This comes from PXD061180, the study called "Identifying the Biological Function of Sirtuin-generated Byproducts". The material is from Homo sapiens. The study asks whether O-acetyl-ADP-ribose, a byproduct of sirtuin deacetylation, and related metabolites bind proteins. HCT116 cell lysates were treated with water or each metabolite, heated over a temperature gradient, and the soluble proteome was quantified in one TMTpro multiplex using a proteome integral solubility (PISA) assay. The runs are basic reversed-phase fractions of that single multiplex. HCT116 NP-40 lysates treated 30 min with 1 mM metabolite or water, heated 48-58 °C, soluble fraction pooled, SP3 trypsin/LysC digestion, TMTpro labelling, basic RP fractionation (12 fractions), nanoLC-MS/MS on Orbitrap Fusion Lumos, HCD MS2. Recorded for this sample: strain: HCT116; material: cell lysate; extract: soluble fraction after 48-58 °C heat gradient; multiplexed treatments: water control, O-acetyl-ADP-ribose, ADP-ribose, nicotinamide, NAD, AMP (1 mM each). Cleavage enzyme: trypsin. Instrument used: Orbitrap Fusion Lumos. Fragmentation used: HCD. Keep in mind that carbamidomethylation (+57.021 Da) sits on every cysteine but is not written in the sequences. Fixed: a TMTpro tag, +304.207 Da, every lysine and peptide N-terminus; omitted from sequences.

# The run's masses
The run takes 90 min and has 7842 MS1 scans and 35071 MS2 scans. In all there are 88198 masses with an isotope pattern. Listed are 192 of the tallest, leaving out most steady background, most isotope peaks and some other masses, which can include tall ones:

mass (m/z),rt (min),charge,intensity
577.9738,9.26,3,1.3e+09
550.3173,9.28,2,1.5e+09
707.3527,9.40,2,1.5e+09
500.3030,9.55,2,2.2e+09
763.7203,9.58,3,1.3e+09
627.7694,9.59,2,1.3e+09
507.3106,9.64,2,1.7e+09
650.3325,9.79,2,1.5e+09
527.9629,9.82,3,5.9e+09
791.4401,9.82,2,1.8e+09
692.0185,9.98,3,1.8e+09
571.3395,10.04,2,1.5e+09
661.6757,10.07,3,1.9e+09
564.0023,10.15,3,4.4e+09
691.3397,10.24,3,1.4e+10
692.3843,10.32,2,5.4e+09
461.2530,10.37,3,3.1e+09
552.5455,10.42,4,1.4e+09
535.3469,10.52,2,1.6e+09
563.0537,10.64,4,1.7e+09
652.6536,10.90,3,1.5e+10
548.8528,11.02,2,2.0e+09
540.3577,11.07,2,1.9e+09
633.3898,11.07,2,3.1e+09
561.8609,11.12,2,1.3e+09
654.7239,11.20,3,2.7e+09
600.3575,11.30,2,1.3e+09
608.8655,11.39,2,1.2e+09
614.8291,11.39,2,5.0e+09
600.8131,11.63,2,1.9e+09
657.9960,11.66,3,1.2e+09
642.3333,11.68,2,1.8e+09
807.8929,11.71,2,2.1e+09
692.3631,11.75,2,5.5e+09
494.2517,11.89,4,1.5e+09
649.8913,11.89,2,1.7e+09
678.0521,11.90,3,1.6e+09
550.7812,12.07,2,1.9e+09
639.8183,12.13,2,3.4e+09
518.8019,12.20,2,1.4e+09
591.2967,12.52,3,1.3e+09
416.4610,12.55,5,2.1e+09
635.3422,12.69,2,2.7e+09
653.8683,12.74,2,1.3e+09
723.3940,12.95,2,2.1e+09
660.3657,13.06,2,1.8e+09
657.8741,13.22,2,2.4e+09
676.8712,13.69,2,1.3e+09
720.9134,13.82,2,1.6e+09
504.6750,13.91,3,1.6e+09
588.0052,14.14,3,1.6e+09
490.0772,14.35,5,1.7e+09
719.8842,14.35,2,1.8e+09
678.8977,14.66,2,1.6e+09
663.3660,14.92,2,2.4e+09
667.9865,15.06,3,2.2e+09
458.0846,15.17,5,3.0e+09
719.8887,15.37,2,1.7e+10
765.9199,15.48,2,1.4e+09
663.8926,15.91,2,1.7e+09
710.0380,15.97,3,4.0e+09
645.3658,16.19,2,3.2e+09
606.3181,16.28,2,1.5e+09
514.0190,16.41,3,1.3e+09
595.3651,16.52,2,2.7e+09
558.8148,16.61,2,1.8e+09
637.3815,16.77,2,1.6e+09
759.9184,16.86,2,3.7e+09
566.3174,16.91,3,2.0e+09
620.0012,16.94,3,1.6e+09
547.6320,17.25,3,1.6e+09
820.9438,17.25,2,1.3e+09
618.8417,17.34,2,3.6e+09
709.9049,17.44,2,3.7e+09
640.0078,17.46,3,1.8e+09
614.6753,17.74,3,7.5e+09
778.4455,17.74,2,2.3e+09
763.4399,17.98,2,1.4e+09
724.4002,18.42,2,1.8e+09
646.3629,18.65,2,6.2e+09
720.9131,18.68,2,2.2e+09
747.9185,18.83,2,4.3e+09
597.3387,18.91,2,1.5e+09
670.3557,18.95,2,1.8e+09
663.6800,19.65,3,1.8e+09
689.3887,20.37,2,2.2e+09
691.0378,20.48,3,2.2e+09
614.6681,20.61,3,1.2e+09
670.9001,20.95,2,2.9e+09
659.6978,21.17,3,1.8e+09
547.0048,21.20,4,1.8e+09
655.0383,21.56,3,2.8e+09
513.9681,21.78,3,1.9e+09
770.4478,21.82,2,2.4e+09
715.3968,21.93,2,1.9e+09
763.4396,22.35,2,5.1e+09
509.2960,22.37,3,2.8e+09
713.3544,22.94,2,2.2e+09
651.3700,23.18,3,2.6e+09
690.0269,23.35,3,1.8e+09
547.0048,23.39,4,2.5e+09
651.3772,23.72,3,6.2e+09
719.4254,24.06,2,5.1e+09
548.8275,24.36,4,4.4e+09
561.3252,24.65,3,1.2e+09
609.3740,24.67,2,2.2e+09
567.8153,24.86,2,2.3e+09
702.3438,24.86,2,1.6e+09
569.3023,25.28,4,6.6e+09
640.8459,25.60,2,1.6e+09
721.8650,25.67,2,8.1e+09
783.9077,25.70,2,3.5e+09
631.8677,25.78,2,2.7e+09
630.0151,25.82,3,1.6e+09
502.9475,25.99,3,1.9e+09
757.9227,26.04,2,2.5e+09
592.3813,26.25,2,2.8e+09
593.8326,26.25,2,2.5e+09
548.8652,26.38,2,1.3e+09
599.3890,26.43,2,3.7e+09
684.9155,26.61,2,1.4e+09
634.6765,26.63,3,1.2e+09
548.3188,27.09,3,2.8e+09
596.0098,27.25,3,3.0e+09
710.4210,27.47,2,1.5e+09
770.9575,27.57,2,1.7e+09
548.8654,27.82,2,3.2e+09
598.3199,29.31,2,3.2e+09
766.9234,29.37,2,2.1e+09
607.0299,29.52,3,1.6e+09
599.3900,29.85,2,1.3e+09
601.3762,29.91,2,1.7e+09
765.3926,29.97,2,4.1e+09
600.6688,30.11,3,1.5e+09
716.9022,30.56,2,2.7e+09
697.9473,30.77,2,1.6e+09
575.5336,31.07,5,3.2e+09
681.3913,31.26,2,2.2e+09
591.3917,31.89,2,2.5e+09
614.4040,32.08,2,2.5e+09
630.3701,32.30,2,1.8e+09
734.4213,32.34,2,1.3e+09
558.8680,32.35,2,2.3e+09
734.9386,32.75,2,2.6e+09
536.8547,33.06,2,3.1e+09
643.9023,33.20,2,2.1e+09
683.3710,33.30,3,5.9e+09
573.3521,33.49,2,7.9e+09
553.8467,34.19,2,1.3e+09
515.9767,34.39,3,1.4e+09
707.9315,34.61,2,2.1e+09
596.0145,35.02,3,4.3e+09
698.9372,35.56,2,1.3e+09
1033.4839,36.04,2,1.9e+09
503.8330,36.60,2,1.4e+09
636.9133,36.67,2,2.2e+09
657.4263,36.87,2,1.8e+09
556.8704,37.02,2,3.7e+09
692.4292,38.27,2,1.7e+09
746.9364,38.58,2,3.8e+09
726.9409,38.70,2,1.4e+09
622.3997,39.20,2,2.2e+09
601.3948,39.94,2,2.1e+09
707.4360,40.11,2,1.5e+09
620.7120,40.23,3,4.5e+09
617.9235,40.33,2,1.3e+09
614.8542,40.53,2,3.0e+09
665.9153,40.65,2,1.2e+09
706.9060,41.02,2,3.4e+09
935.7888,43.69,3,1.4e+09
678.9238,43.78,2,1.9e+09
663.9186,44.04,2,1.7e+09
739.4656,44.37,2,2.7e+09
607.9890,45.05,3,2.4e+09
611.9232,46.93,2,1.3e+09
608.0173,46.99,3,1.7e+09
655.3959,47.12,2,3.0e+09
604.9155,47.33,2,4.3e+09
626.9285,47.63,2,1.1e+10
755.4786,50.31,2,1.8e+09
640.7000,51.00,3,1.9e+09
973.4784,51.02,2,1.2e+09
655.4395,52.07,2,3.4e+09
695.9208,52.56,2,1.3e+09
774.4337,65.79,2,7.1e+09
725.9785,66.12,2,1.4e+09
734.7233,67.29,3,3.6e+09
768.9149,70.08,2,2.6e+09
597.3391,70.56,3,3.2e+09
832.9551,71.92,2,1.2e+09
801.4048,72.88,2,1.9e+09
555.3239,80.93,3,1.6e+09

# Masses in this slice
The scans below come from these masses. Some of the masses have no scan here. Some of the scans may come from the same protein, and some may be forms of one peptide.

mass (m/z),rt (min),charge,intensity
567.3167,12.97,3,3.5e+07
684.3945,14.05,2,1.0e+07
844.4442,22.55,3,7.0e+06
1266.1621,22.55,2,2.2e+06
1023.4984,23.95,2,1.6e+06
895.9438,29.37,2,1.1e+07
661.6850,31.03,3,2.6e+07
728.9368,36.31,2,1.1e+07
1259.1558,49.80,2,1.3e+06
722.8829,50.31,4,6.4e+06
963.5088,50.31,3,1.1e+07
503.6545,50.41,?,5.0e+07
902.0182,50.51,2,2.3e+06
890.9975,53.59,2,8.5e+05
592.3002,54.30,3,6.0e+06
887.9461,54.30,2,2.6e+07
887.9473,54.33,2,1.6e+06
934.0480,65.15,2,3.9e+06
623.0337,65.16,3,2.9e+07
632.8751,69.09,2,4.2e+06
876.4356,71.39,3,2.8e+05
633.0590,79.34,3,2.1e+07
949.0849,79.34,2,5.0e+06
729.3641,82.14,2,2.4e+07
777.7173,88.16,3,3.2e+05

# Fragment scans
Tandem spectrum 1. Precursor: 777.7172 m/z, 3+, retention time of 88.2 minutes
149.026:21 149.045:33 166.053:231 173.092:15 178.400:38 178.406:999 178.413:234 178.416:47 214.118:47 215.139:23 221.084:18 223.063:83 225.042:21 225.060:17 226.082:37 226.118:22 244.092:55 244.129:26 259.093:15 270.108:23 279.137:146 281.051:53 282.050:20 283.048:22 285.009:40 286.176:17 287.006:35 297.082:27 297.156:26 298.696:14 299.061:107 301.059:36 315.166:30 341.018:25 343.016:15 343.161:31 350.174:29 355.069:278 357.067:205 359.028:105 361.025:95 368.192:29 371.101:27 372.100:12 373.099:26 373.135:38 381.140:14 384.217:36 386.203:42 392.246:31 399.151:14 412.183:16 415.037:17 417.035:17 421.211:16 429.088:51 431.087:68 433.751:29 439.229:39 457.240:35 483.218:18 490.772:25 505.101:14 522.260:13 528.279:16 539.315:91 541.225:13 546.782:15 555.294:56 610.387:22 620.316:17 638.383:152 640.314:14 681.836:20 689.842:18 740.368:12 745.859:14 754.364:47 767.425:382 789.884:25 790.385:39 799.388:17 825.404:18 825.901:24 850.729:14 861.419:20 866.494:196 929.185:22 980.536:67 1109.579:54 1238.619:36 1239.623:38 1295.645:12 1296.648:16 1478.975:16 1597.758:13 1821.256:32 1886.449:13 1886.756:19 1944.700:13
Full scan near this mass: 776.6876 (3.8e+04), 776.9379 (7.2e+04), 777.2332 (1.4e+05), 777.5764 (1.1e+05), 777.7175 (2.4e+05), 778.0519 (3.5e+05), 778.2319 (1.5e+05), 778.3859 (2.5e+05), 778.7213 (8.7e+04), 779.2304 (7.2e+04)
Marked peaks: b4 = 767.43, y1 = 166.05, b5 = 866.49, b3 = 638.38, y2 = 279.14, b2 = 539.32, b6 = 980.54, b7 = 1109.58, internal-AAA = 214.12, internal-NEE = 373.14, b8 iso1 = 1239.62, b8 = 1238.62, internal-EVN = 343.16, b1 = 392.25, internal-AAAT = 315.17, y3 = 350.17, internal-AAT = 244.13, y2-CH4SO = 215.14, a3 = 610.39, internal-AAT-H2O = 226.12, y3-CH4SO = 286.18, b9 iso1 = 1296.65, y4 = 421.21, y5 = 522.26, b9 = 1295.65
Candidate peptides:
1) SFVEVNEEGTEAAAATAAIM(+15.99) (prob. 99%)
Protein: Serpin B6 (SERPINB6, P35237)

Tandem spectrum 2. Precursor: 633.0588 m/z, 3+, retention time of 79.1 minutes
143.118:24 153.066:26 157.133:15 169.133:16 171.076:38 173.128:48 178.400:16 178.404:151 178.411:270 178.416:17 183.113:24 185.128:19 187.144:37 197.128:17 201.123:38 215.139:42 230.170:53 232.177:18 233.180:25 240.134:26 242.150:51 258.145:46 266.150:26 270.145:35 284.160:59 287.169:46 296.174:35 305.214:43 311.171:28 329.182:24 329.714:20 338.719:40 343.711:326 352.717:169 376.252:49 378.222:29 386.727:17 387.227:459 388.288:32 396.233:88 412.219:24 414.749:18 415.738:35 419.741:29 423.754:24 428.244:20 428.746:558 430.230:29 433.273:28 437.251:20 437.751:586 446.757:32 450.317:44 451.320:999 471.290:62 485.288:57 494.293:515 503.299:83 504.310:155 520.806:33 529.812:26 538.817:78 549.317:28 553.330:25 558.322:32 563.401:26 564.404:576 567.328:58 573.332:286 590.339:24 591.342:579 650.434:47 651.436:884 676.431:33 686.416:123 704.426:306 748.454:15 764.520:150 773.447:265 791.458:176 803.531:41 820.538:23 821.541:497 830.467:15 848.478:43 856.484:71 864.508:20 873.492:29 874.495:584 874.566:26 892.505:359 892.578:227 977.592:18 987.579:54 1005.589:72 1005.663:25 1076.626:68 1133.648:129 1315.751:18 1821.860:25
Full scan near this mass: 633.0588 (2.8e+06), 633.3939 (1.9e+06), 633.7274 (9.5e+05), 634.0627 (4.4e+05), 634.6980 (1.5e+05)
Marked peaks: y1 = 451.32, y3 = 651.44, b7-H2O = 874.50, b4 = 591.34, y2 = 564.40, y5 = 821.54, b7 = 892.51, b5 = 704.43, b4-H2O = 573.33, b6-H2O = 773.45, y6 = 892.58, b6 = 791.46, b3 = 504.31, y4 = 764.52, b10 = 1133.65, b5-H2O = 686.42, b8 = 1005.59, b9 = 1076.63, b8-H2O = 987.58, internal-LAG = 242.15, b1 = 376.25, internal-SI-CO = 173.13, internal-GLS = 258.15, tag ion = 305.21, internal-TL = 215.14, y5-H2O = 803.53, internal-SI = 201.12, internal-TL-CO = 187.14, a5 = 676.43, b2 = 433.27, y6-H2O = 874.57, internal-GLS-H2O = 240.13, y7 = 1005.66, internal-SI-H2O = 183.11, internal-GASI = 329.18, a7 = 864.51, internal-LA = 185.13, a8 = 977.59, b12-H2O = 1315.75, internal-TL-H2O = 197.13, internal-LA-CO = 157.13
Candidate peptides:
1) AGASISTLAGLSLK (prob. 99%)
Protein: Dynactin subunit 4 (DCTN4, Q9UJW0)

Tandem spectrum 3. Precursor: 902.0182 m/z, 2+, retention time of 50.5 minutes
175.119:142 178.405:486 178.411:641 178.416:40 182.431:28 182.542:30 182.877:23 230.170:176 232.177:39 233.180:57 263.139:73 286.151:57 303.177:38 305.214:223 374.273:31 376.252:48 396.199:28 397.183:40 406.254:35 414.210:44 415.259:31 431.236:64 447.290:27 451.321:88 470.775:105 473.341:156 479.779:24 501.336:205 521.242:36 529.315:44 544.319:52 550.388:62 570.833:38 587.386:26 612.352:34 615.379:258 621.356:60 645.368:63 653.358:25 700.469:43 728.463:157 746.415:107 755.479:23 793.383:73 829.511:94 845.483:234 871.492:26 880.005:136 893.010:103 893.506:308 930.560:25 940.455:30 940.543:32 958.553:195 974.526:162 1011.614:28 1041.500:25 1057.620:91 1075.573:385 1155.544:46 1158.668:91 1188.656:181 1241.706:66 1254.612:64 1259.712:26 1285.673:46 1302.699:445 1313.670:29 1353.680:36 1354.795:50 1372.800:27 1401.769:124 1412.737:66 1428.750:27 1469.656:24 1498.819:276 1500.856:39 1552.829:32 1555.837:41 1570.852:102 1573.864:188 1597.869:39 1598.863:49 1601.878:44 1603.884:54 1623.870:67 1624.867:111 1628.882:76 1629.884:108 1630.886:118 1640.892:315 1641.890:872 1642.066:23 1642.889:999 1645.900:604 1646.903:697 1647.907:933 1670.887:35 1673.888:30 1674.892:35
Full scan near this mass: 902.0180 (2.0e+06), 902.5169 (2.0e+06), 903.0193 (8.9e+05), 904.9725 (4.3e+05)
Marked peaks: y11 = 1302.70, y9 = 1075.57, p-NH3++ = 893.51, b3 = 615.38, y7 = 845.48, tag ion = 305.21, b2 = 501.34, b6 = 958.55, y10 = 1188.66, y8 = 974.53, b4 = 728.46, a2 = 473.34, y1 = 175.12, y12 = 1401.77, y6 = 746.42, p-H2O++ = 893.01, b5 = 829.51, b7 = 1057.62, b8 = 1158.67, b9-H2O = 1241.71, y3 = 431.24, y5 = 645.37, y2-NH3 = 286.15, y4 = 544.32, b10-H2O = 1354.80, y11-NH3 = 1285.67, y3-NH3 = 414.21, a4 = 700.47, b11 = 1500.86, y2 = 303.18, b6-H2O = 940.54, a1 = 374.27, b10 = 1372.80, b9 = 1259.71, a3 = 587.39, a6 = 930.56
Candidate peptides:
1) PVNLTEVTTLQQR (prob. 99%)
Protein: Dynactin subunit 4 (DCTN4, Q9UJW0)

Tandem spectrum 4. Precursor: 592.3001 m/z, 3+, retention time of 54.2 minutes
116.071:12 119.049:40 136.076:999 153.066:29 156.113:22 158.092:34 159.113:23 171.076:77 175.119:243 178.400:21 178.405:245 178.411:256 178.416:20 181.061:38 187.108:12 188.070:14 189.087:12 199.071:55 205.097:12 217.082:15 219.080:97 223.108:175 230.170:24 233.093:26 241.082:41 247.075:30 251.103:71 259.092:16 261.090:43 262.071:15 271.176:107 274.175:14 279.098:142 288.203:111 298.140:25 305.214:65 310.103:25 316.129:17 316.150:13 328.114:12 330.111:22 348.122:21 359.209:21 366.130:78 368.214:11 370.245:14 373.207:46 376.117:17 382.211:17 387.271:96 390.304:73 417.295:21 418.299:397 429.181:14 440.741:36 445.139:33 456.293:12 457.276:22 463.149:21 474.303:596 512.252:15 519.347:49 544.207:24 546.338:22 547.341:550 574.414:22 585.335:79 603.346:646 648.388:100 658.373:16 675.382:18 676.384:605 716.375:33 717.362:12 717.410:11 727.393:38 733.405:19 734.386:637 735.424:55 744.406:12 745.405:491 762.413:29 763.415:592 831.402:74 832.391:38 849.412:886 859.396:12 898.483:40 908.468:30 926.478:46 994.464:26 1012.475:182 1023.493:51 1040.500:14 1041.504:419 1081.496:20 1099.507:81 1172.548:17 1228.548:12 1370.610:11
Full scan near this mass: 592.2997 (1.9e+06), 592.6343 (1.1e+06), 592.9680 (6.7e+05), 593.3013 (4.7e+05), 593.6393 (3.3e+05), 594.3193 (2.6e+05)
Marked peaks: imm(Y) = 136.08, y7 = 849.41, y5 = 603.35, y6 = 734.39, b3 = 676.38, y4 = 474.30, b4 = 763.42, b2 = 547.34, b4-H2O = 745.41, b6 = 1041.50, b1 = 418.30, y1 = 175.12, y8 = 1012.48, internal-SY-CO = 223.11, internal-YD = 279.10, y2 = 288.20, y2-NH3 = 271.18, a3 = 648.39, internal-DM-CO = 219.08, y3 = 387.27, y9 = 1099.51, y5-H2O = 585.34, internal-SYD = 366.13, y7-H2O = 831.40, a1 = 390.30, internal-SY = 251.10, tag ion = 305.21, a4 = 735.42, internal-ES-H2O = 199.07, b6-H2O = 1023.49, a2 = 519.35, b5 = 926.48, internal-ME = 261.09, internal-EE-H2O = 241.08, a5 = 898.48, y7-NH3 = 832.39, y1-NH3 = 158.09, y6-H2O = 716.38, b5-H2O = 908.47, internal-DM = 247.08, internal-ME-CO = 233.09, y8-H2O = 994.46, internal-ESV-H2O = 298.14, internal-SV-CO = 159.11, internal-MES-H2O = 330.11, y4-NH3 = 457.28, internal-MES = 348.12, internal-DMES = 463.15, y9-H2O = 1081.50, internal-DME = 376.12, b7 = 1172.55, b3-H2O = 658.37, internal-EE = 259.09, internal-ES = 217.08, y3-NH3 = 370.25, internal-ESV = 316.15, y4-H2O = 456.29, y10 = 1228.55, internal-ES-CO = 189.09, internal-SV = 187.11, y6-NH3 = 717.36, b9-H2O = 1370.61
Candidate peptides:
1) LEESYDMESVLR (prob. 99%)
Protein: Serpin B6 (SERPINB6, P35237)

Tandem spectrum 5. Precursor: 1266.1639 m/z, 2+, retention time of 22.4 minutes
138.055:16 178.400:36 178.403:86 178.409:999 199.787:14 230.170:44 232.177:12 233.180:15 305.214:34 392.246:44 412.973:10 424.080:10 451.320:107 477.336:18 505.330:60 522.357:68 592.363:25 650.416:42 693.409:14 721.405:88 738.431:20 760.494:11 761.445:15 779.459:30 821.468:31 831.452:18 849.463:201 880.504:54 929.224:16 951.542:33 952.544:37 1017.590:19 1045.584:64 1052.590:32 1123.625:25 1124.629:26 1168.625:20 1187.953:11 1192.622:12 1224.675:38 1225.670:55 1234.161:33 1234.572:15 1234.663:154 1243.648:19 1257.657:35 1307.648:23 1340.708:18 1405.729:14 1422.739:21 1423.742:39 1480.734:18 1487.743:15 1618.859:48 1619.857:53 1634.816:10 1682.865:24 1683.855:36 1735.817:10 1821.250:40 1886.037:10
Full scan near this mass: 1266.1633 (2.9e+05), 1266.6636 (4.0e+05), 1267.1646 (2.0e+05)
Marked peaks: b5 = 849.46, y1 = 451.32, b4 = 721.41, y2 = 522.36, b7 = 1045.58, b2 = 505.33, y9 iso1 = 1225.67, y5 = 880.50, y13-CH4SO iso1 = 1619.86, y13-CH4SO = 1618.86, b1 = 392.25, y3 = 650.42, y9 = 1224.68, y6 iso1 = 952.54, y13 iso1 = 1683.86, p-NH3++ = 1257.66, tag ion = 305.21, p-CH4SO++ = 1234.16, y6 = 951.54, y7 = 1052.59, a5 = 821.47, y4 = 779.46, y8 iso1 = 1124.63, y8 = 1123.63, b3 = 592.36, y13 = 1682.87, b9 = 1307.65, y11-CH4SO = 1422.74, a7 = 1017.59, b9-CH4SO = 1243.65, a2 = 477.34, b5-H2O = 831.45, y4-H2O = 761.45, a4 = 693.41, b8 = 1192.62
Candidate peptides:
1) SLSEQPVM(+15.99)DTATATEQAK (prob. 99%)
Protein: Negative elongation factor E (NELFE, P18615)

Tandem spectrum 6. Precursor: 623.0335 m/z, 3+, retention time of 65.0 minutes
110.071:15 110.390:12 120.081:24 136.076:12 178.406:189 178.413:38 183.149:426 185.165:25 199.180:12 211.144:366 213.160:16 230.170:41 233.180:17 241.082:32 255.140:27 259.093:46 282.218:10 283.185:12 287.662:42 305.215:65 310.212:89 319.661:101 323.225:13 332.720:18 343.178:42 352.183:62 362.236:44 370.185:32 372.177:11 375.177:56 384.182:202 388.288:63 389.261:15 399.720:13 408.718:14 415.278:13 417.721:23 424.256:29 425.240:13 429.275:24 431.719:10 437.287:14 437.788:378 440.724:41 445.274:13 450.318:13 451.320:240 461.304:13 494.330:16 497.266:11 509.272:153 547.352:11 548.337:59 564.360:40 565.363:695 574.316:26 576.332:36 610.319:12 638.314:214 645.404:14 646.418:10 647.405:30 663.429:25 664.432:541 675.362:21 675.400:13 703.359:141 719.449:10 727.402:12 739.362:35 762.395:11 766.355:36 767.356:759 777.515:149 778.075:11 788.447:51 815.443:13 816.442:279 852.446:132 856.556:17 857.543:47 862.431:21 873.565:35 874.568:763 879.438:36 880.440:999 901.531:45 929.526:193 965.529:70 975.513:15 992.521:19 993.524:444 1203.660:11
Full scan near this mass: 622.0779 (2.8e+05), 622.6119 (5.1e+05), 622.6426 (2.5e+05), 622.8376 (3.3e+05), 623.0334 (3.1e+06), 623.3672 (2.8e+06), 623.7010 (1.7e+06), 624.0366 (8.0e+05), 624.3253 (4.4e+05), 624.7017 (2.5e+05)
Marked peaks: b5 = 880.44, y5 = 874.57, b4 = 767.36, y2 = 565.36, y3 = 664.43, b6 = 993.52, internal-IP-CO = 183.15, y5++ = 437.79, internal-IP = 211.14, b5-CH4SO = 816.44, y1 = 451.32, b3 = 638.31, b6-CH4SO = 929.53, b2 = 509.27, y4 = 777.52, b4-CH4SO = 703.36, a5 = 852.45, internal-PLV = 310.21, a6 = 965.53, tag ion = 305.22, y2-NH3 = 548.34, y5-NH3 = 857.54, internal-EE = 259.09, b1 = 362.24, a4 = 739.36, internal-EE-H2O = 241.08, y3-NH3 = 647.41, internal-PLVN = 424.26, b3-CH4SO = 574.32, internal-LV-CO = 185.17, y5-NH3++ = 429.28, b5-H2O = 862.43, y3++ = 332.72, y6++ = 494.33, internal-LV = 213.16, b6-H2O = 975.51, y4++ = 389.26, b2-CH4SO = 445.27, y2++ = 283.19, a3 = 610.32, y2-H2O = 547.35, internal-EEL = 372.18, b8 = 1203.66, y3-H2O = 646.42
Candidate peptides:
1) GM(+15.99)EELIPLVNK (prob. 99%)
Protein: Dynamin-2 (DNM2, P50570)

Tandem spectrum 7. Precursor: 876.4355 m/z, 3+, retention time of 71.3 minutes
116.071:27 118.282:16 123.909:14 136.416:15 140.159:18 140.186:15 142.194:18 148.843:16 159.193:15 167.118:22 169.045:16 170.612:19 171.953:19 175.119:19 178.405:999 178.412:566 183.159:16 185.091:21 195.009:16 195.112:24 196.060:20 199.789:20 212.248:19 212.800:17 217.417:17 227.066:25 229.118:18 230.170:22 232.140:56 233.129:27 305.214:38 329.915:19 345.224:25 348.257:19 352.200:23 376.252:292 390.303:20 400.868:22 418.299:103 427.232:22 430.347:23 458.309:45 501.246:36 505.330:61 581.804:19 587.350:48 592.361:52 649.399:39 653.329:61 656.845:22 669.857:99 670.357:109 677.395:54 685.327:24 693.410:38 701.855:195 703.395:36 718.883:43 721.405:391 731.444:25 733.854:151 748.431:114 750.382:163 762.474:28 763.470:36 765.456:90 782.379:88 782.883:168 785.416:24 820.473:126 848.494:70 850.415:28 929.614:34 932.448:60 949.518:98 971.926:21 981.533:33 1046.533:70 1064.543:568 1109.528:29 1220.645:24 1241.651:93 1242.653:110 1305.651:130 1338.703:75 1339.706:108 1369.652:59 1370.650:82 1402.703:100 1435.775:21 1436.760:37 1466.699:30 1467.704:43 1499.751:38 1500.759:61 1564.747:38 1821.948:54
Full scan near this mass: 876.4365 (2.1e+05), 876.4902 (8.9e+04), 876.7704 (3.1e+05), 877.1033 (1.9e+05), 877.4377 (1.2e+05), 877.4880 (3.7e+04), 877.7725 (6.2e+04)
Marked peaks: b7 = 1064.54, b4 = 721.41, y12-CH4SO++ = 701.86, y13-CH4SO++ = 750.38, y12++ = 733.85, y11-CH4SO = 1305.65, b5 = 820.47, b1 = 418.30, y12-CH4SO = 1402.70, b6 = 949.52, y13++ = 782.38, y11 iso1 = 1370.65, b7-H2O = 1046.53, b2 = 505.33, b11-H2O = 1500.76, y11-CH4SO++ = 653.33, y8-CH4SO = 932.45, y11 = 1369.65, y2 = 232.14, b3 = 592.36, y5 = 587.35, y4 = 458.31, y12 iso1 = 1467.70, tag ion = 305.21, y13-CH4SO = 1499.75, a4 = 693.41, b4-H2O = 703.40, y12 = 1466.70, y9 = 1109.53, y3 = 345.22, y7-CH4SO = 785.42, y11++ = 685.33, a1 = 390.30, y1 = 175.12
Candidate peptides:
1) LSSEVEDPPPYLM(+15.99)M(+15.99)DELLGR (prob. 99%)
Protein: Mitochondrial tRNA methylthiotransferase CDK5RAP1 (CDK5RAP1, Q96SZ6)

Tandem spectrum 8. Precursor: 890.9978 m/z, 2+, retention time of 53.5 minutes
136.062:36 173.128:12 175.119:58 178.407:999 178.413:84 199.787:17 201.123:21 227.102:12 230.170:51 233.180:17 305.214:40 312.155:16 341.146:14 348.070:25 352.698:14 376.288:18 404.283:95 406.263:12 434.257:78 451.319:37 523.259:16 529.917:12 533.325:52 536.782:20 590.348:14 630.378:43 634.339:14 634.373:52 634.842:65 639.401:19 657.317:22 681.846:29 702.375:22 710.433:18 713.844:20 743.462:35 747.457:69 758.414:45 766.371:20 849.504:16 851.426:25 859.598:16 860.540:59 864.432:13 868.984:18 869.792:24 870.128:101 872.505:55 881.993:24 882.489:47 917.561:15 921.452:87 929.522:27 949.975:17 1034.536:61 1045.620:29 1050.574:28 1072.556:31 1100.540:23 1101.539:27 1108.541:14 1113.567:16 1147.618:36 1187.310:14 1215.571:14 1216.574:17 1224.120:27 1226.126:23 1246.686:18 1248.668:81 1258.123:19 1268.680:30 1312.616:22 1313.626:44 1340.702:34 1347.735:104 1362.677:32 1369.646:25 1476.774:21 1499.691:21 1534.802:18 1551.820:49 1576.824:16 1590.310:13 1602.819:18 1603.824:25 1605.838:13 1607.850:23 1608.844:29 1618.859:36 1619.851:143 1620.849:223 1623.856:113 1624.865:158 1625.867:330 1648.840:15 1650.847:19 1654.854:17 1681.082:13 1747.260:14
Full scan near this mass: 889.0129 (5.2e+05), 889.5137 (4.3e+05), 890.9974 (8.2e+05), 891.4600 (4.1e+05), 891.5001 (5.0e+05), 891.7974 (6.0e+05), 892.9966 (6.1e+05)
Marked peaks: y12 = 1347.74, y8 = 921.45, y11 = 1248.67, b1 = 434.26, b4 = 747.46, y9 = 1034.54, b5 = 860.54, y1 = 175.12, b2 = 533.33, b3 = 634.37, p-NH3++ = 882.49, tag ion = 305.21, y10 = 1147.62, b7 = 1045.62, p-H2O++ = 881.99, y4 = 523.26, b6 = 917.56, y7 = 864.43, a1 = 406.26
Candidate peptides:
1) EVTLLGQNVNSFR (prob. 99%)
Protein: Mitochondrial tRNA methylthiotransferase CDK5RAP1 (CDK5RAP1, Q96SZ6)

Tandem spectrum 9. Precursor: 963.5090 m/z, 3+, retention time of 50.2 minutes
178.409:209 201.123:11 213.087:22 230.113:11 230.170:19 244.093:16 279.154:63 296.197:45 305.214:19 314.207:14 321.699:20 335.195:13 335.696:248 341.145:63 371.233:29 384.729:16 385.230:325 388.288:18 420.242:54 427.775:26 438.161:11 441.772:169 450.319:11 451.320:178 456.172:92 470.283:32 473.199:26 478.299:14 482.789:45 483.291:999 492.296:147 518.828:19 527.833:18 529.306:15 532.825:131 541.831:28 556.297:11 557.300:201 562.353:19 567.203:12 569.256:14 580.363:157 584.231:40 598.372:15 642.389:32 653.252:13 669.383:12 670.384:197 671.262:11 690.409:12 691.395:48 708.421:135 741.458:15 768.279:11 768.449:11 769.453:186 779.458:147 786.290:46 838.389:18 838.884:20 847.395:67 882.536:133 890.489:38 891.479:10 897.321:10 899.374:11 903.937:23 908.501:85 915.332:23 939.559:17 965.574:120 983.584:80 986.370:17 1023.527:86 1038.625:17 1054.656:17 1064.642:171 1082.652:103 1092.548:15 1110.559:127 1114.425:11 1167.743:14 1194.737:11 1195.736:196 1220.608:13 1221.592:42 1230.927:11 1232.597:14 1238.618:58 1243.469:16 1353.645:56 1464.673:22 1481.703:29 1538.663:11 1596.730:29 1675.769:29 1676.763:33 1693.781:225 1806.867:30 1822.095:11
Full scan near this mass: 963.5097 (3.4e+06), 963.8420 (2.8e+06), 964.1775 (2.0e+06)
Marked peaks: b6-H2O++ = 483.29, b4++ = 385.23, b3++ = 335.70, y12 = 1693.78, b2 = 557.30, b3 = 670.38, b8 = 1195.74, b4 = 769.45, y1 = 451.32, b7-H2O = 1064.64, b5++ = 441.77, y2 = 580.36, y4 = 779.46, b6++ = 492.30, y3 = 708.42, b5 = 882.54, b7-H2O++ = 532.83, y7 = 1110.56, b6-H2O = 965.57, b7 = 1082.65, internal-PDQD = 456.17, y6 = 1023.53, y5 = 908.50, b6 = 983.58, y12++ = 847.40, b2++ = 279.15, internal-PDQ = 341.15, y8 = 1238.62, y9 = 1353.65, b1 = 420.24, y3-NH3 = 691.40, internal-VLT-H2O = 296.20, y8-NH3 = 1221.59, internal-PDQDQ = 584.23, y5-H2O = 890.49, y12-NH3 = 1676.76, a3 = 642.39, y13 = 1806.87, y11 = 1596.73, y12-H2O = 1675.77, y10 = 1481.70, b7++ = 541.83, y13++ = 903.94, internal-PD = 213.09, y10-NH3 = 1464.67, y12-NH3++ = 838.88, y2-H2O = 562.35, tag ion = 305.21, y12-H2O++ = 838.39, a7 = 1054.66, internal-DQ = 244.09, a4 = 741.46, a2 = 529.31, b8++ = 598.37, y7-H2O = 1092.55, a8 = 1167.74, internal-VLT = 314.21, y8-H2O = 1220.61, y3-H2O = 690.41, internal-PDQDQS = 671.26, internal-TV = 201.12, y5-NH3 = 891.48
Candidate peptides:
1) DHIVLTVLPDQDQSDEAQEK (prob. 99%)
Protein: Ribosomal oxygenase 2 (RIOX2, Q8IUF8)

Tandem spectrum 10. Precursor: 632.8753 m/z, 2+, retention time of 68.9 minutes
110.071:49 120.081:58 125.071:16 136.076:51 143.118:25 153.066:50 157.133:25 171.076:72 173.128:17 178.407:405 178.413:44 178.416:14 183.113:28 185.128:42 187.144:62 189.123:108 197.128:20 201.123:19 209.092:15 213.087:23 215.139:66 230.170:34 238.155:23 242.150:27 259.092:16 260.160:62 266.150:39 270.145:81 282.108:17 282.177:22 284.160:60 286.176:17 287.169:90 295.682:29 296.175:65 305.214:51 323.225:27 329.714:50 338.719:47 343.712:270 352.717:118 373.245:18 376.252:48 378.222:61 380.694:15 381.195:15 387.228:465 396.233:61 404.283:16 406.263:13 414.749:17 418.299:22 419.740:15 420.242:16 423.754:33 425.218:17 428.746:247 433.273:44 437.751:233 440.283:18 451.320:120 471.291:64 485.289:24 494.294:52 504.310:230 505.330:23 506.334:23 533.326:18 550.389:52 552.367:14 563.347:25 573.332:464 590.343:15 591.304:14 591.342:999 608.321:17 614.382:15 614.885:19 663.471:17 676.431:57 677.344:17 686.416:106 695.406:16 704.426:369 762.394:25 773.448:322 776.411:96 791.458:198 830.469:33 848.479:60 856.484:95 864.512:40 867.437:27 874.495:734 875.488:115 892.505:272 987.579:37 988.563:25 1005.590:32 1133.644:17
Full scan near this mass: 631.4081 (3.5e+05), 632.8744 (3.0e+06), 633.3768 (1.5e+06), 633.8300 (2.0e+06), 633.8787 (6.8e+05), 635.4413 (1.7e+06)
Relative to scan 2, this peptide measures about 632.42 Da lighter. Shared peaks include that scan's b2, b3, b4, b5, b6, b7, b8 and b10. Moved by the same mass: scan 2's y5 to 189.12 (y2 here), y6 to 260.16 (y3 here), y7 to 373.25 (y4 here).
Marked peaks: b4 = 591.34, b7-H2O = 874.50, b4-H2O = 573.33, b5 = 704.43, b6-H2O = 773.45, b7 = 892.51, b3 = 504.31, b6 = 791.46, y2 = 189.12, b5-H2O = 686.42, internal-TL = 215.14, y3 = 260.16, internal-TL-CO = 187.14, a5 = 676.43, tag ion = 305.21, b1 = 376.25, b2 = 433.27, internal-LA = 185.13, a7 = 864.51, b8-H2O = 987.58, b8 = 1005.59, internal-SI-H2O = 183.11, y3-H2O = 242.15, internal-LA-CO = 157.13, a4 = 563.35, internal-TL-H2O = 197.13, internal-SI = 201.12, y4 = 373.25, b10 = 1133.64, internal-SI-CO = 173.13, internal-TLA = 286.18
Candidate peptides:
1) AGASISTLAGL (prob. 99%)
Protein: Dynactin subunit 4 (DCTN4, Q9UJW0)

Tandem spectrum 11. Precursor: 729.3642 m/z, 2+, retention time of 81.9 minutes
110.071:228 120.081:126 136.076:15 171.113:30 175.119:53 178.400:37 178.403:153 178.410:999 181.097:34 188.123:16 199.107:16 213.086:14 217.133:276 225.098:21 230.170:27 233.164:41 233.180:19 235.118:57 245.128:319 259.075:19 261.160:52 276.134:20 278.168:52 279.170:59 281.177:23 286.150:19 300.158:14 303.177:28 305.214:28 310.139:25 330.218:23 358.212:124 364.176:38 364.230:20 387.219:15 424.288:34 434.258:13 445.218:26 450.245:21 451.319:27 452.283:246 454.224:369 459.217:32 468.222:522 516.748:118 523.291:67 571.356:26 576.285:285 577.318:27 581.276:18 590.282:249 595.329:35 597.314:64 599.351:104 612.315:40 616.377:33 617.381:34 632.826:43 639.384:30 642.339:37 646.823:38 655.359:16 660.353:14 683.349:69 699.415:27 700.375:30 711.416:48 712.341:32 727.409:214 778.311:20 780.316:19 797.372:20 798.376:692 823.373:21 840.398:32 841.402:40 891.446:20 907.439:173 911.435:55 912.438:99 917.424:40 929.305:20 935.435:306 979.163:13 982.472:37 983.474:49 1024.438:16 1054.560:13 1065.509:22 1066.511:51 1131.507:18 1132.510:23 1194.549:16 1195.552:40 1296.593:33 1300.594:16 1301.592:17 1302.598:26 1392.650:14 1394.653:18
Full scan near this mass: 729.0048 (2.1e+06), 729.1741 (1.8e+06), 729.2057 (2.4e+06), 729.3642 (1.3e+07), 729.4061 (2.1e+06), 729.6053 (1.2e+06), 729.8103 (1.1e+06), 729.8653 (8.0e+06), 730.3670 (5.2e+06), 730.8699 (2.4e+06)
Marked peaks: b4 = 798.38, b5++ = 468.22, b5 = 935.44, b7++ = 590.28, b1 = 452.28, imm(H) = 110.07, a5 = 907.44, imm(F) = 120.08, internal-PFL = 358.21, b6++ = 516.75, b3 = 683.35, y4 = 523.29, y2 = 279.17, y2-H2O = 261.16, b2 = 612.32, b5-H2O = 917.42, b8++ = 646.82, a1 = 424.29, b5-H2O++ = 459.22, tag ion = 305.21, b7-H2O++ = 581.28, a3 = 655.36, y5 = 660.35
Candidate peptides:
1) FCADHPFLF (prob. 99%)
Protein: Serpin B6 (SERPINB6, P35237) (or a close relative)

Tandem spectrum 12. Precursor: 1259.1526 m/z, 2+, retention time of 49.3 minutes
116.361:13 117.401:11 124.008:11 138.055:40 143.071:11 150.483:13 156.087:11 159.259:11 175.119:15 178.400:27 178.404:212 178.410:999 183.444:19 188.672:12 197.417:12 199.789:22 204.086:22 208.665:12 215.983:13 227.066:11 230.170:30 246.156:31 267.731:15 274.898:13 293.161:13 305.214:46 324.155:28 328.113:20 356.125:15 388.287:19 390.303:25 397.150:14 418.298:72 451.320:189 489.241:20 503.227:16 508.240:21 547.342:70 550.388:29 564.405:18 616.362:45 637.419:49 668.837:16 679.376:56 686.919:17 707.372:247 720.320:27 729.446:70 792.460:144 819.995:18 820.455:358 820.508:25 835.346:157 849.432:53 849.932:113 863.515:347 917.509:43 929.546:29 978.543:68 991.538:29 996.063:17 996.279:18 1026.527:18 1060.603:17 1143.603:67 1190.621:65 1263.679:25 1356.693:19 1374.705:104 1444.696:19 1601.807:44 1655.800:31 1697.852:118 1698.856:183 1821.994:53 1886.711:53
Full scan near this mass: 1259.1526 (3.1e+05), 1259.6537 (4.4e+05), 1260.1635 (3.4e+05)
Marked peaks: b4 = 820.46, y5 = 863.52, b3 = 707.37, y1 = 451.32, y13 iso1 = 1698.86, a4 = 792.46, y13 = 1697.85, y10 = 1374.71, b1 = 418.30, b2 = 547.34, y6 = 978.54, b7 = 1143.60, y8 = 1190.62, a3 = 679.38, y13++ = 849.43, y3 = 637.42, tag ion = 305.21, b5 = 917.51, y2 = 550.39, internal-PPE = 324.16, a1 = 390.30, internal-PPEPS = 508.24, internal-PDD = 328.11, y10-H2O = 1356.69
Candidate peptides:
1) LECLPPEPSPDDPESVK (prob. 99%)
Protein: FAS-associated factor 2 (FAF2, Q96CS3)

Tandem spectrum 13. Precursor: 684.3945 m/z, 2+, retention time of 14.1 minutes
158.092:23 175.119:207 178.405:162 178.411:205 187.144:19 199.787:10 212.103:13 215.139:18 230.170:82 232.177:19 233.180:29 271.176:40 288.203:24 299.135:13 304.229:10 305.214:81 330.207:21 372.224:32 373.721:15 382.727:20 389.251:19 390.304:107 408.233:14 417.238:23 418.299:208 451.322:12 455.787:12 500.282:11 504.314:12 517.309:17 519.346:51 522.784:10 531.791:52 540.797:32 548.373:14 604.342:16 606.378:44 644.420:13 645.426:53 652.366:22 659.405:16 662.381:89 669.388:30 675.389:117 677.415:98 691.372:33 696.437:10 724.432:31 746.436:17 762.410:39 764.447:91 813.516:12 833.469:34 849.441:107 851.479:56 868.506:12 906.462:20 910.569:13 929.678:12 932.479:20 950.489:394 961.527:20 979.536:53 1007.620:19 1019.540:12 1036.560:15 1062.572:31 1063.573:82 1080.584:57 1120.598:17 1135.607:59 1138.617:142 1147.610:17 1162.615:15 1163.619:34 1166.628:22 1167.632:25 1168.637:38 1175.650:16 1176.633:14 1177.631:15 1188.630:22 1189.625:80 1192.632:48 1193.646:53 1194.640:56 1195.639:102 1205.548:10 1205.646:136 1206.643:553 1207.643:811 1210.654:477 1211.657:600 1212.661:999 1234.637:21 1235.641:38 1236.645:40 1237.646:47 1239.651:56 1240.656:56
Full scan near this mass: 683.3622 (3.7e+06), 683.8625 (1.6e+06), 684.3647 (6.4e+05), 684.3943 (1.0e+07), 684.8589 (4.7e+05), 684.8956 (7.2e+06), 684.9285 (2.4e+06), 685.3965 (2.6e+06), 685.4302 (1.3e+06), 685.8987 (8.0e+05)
Marked peaks: y9 = 950.49, b1 = 418.30, y1 = 175.12, p-H2O++ = 675.39, y8 = 849.44, a1 = 390.30, b4 = 677.42, b5 = 764.45, tag ion = 305.21, b8 = 1080.58, b6 = 851.48, b7 = 979.54, b2 = 519.35, b3 = 606.38, y2-NH3 = 271.18, y7 = 762.41, b6-H2O = 833.47, y6 = 691.37, y3-NH3 = 372.22, b8-H2O = 1062.57, y2 = 288.20, y1-NH3 = 158.09, y9-H2O = 932.48, b7-H2O = 961.53, y3 = 389.25, y4 = 517.31, b5-H2O = 746.44, b9-H2O = 1175.65, y5 = 604.34, b4-H2O = 659.41, b9-NH3 iso1 = 1177.63, b9-NH3 = 1176.63, y4-NH3 = 500.28
Candidate peptides:
1) ITSASSQTLR (prob. 99%)
Protein: Mitochondrial tRNA methylthiotransferase CDK5RAP1 (CDK5RAP1, Q96SZ6)

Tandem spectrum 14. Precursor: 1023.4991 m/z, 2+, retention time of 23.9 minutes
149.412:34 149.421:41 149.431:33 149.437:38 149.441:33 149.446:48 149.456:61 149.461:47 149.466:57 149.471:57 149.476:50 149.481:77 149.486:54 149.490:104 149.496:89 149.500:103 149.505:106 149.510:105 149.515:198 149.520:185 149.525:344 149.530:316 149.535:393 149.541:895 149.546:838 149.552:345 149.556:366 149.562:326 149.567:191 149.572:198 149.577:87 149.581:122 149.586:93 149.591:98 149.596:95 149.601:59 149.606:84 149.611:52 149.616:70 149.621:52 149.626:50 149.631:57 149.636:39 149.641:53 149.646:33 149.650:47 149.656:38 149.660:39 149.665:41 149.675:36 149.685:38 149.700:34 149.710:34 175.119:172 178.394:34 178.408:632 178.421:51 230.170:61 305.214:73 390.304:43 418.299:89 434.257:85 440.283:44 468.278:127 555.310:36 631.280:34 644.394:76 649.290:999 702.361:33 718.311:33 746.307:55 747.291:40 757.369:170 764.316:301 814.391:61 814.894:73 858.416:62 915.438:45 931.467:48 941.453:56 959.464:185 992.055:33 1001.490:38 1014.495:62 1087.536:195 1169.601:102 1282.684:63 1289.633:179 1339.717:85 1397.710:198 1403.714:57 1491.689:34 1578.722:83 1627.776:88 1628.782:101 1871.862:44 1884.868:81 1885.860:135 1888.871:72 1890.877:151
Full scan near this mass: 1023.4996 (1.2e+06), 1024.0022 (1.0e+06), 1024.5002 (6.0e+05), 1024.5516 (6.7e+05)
Marked peaks: y6 = 649.29, y7 = 764.32, b10 = 1397.71, y10 = 1087.54, b6 = 959.46, y12 = 1289.63, y1 = 175.12, b4 = 757.37, b1 = 468.28, b8 = 1169.60, b13 = 1628.78, y15 = 1578.72, tag ion = 305.21, b9 = 1282.68, b5 = 858.42, p-H2O++ = 1014.50, b6-H2O = 941.45, y7-H2O = 746.31, a6 = 931.47, a1 = 440.28, y7-NH3 = 747.29, b2 = 555.31, y6-H2O = 631.28, y14 = 1491.69
Candidate peptides:
1) YSSDTTPLLN(+0.98)GSSQDR (prob. 99%)
Protein: Golgi SNAP receptor complex member 1 (GOSR1, O95249)

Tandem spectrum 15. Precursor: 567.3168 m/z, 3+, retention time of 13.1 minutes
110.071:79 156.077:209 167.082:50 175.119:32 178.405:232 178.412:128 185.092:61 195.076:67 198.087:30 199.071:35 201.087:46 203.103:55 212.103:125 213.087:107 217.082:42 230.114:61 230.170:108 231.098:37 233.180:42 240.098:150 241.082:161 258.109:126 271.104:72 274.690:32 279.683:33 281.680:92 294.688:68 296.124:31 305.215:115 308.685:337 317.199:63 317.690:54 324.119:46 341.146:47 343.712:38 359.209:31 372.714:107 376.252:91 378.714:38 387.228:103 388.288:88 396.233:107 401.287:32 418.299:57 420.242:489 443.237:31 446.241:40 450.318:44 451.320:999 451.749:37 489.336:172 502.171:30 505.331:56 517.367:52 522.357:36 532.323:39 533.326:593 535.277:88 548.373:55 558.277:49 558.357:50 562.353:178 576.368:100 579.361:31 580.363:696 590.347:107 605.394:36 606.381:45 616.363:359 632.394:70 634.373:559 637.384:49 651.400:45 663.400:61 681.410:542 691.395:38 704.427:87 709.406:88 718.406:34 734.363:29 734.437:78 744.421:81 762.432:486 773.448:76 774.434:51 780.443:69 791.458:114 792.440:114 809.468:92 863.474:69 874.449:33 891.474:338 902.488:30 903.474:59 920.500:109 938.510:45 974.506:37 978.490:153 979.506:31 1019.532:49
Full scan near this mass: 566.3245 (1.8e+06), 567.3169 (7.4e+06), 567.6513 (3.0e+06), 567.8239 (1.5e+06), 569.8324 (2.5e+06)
Marked peaks: y1 = 451.32, y2 = 580.36, b2 = 533.33, b3 = 634.37, y3 = 681.41, b1 = 420.24, b4 = 762.43, b3-H2O = 616.36, b5 = 891.47, y2-H2O = 562.35, internal-QE-H2O = 240.10, internal-QE = 258.11, internal-TQ-H2O = 212.10, tag ion = 305.22, y4-H2O = 791.46, y4-NH3 = 792.44, y5-H2O = 920.50, internal-TE-H2O = 213.09, y4-H2O++ = 396.23, y2-H2O++ = 281.68, y4 = 809.47, b4-H2O = 744.42, a4 = 734.44, a5 = 863.47, y3-H2O = 663.40, internal-TQ = 230.11, a2 = 505.33, internal-TE-CO = 203.10, b6 = 1019.53, y5 = 938.51, a3 = 606.38, internal-TE = 231.10, b5-NH3 = 874.45
Candidate peptides:
1) DLTQEQTEK (prob. 99%)
Protein: FAS-associated factor 2 (FAF2, Q96CS3)

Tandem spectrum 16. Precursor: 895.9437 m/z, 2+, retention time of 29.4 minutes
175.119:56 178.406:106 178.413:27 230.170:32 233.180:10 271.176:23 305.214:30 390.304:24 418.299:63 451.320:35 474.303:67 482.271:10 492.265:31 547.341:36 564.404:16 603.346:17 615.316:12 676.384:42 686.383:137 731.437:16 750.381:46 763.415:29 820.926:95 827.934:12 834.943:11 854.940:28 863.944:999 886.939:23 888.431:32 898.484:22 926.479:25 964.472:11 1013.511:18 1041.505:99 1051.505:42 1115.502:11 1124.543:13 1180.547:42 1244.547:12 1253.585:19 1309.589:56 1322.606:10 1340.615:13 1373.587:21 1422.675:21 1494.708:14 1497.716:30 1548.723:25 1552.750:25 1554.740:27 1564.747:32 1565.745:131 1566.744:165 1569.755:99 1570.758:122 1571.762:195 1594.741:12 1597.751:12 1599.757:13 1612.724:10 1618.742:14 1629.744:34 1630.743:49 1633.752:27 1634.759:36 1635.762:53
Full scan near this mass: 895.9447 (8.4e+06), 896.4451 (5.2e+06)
Against scan 4, the neutral mass is about 15.99 Da heavier. The peaks in common include that scan's b2, b3, b4, b5, b6, y1, y4 and y5. Moved by the same mass: that scan's y6 to 750.38, y9 to 1115.50, y10 to 1244.55.
Marked peaks: p-CH4SO++ = 863.94, y6-CH4SO = 686.38, b6 = 1041.51, y4 = 474.30, b1 = 418.30, y11-CH4SO = 1309.59, y1 = 175.12, y6 = 750.38, y10-CH4SO = 1180.55, y9-CH4SO = 1051.51, b3 = 676.38, b2 = 547.34, tag ion = 305.21, b4 = 763.42, b5 = 926.48, a1 = 390.30, p-H2O++ = 886.94, y2-NH3 = 271.18, a5 = 898.48, y11 = 1373.59, b8-CH4SO = 1253.59, a6 = 1013.51, y5 = 603.35, b7-CH4SO = 1124.54, b9-CH4SO = 1340.62, y10 = 1244.55, y8-CH4SO = 964.47, y9 = 1115.50
Candidate peptides:
1) LEESYDM(+15.99)ESVLR (prob. 99%)
Protein: Serpin B6 (SERPINB6, P35237)

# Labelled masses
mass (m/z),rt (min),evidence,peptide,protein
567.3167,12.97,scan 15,DLTQEQTEK,FAF2
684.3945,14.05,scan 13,ITSASSQTLR,CDK5RAP1
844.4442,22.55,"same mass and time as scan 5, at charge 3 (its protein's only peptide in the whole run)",SLSEQPVM(+15.99)DTATATEQAK,NELFE (rests on one peptide)
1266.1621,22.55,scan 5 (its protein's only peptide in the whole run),SLSEQPVM(+15.99)DTATATEQAK,NELFE (rests on one peptide)
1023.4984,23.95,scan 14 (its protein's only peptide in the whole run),YSSDTTPLLN(+0.98)GSSQDR,GOSR1 (rests on one peptide)
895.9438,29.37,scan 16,LEESYDM(+15.99)ESVLR,SERPINB6
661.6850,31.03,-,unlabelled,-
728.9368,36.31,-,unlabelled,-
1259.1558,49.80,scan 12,LECLPPEPSPDDPESVK,FAF2
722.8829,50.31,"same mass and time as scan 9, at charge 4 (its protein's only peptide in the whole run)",DHIVLTVLPDQDQSDEAQEK,RIOX2 (rests on one peptide)
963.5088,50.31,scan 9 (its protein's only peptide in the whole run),DHIVLTVLPDQDQSDEAQEK,RIOX2 (rests on one peptide)
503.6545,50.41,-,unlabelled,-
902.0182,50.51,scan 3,PVNLTEVTTLQQR,DCTN4
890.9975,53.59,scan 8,EVTLLGQNVNSFR,CDK5RAP1
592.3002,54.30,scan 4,LEESYDMESVLR,SERPINB6
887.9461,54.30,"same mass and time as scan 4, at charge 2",LEESYDMESVLR,SERPINB6
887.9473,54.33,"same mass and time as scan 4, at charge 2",LEESYDMESVLR,SERPINB6
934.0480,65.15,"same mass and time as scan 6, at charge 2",GM(+15.99)EELIPLVNK,DNM2
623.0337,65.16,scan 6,GM(+15.99)EELIPLVNK,DNM2
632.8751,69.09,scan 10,AGASISTLAGL,DCTN4
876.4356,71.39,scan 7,LSSEVEDPPPYLM(+15.99)M(+15.99)DELLGR,CDK5RAP1
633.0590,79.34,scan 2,AGASISTLAGLSLK,DCTN4
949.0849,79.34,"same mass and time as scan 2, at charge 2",AGASISTLAGLSLK,DCTN4
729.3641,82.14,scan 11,FCADHPFLF,SERPINB6 (or a close relative)
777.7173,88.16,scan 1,SFVEVNEEGTEAAAATAAIM(+15.99),SERPINB6

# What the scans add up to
- Scans 1, 4, 11 and 16: 3 peptides of Serpin B6 (SERPINB6, P35237). These scans cover residues 276-287, 319-338 and 349-357 of its 376 residues. 1 of the peptides could also come from a close relative.
- Scans 2, 3 and 10: 3 peptides of Dynactin subunit 4 (DCTN4, Q9UJW0). These scans cover residues 193-206 and 236-248 of its 460 residues.
- Scans 7, 8 and 13: 3 peptides of Mitochondrial tRNA methylthiotransferase CDK5RAP1 (CDK5RAP1, Q96SZ6). These scans cover residues 79-98, 310-322 and 576-585 of its 601 residues.
- Scans 12 and 15: 2 peptides of FAS-associated factor 2 (FAF2, Q96CS3). These scans cover residues 8-16 and 347-363 of its 445 residues.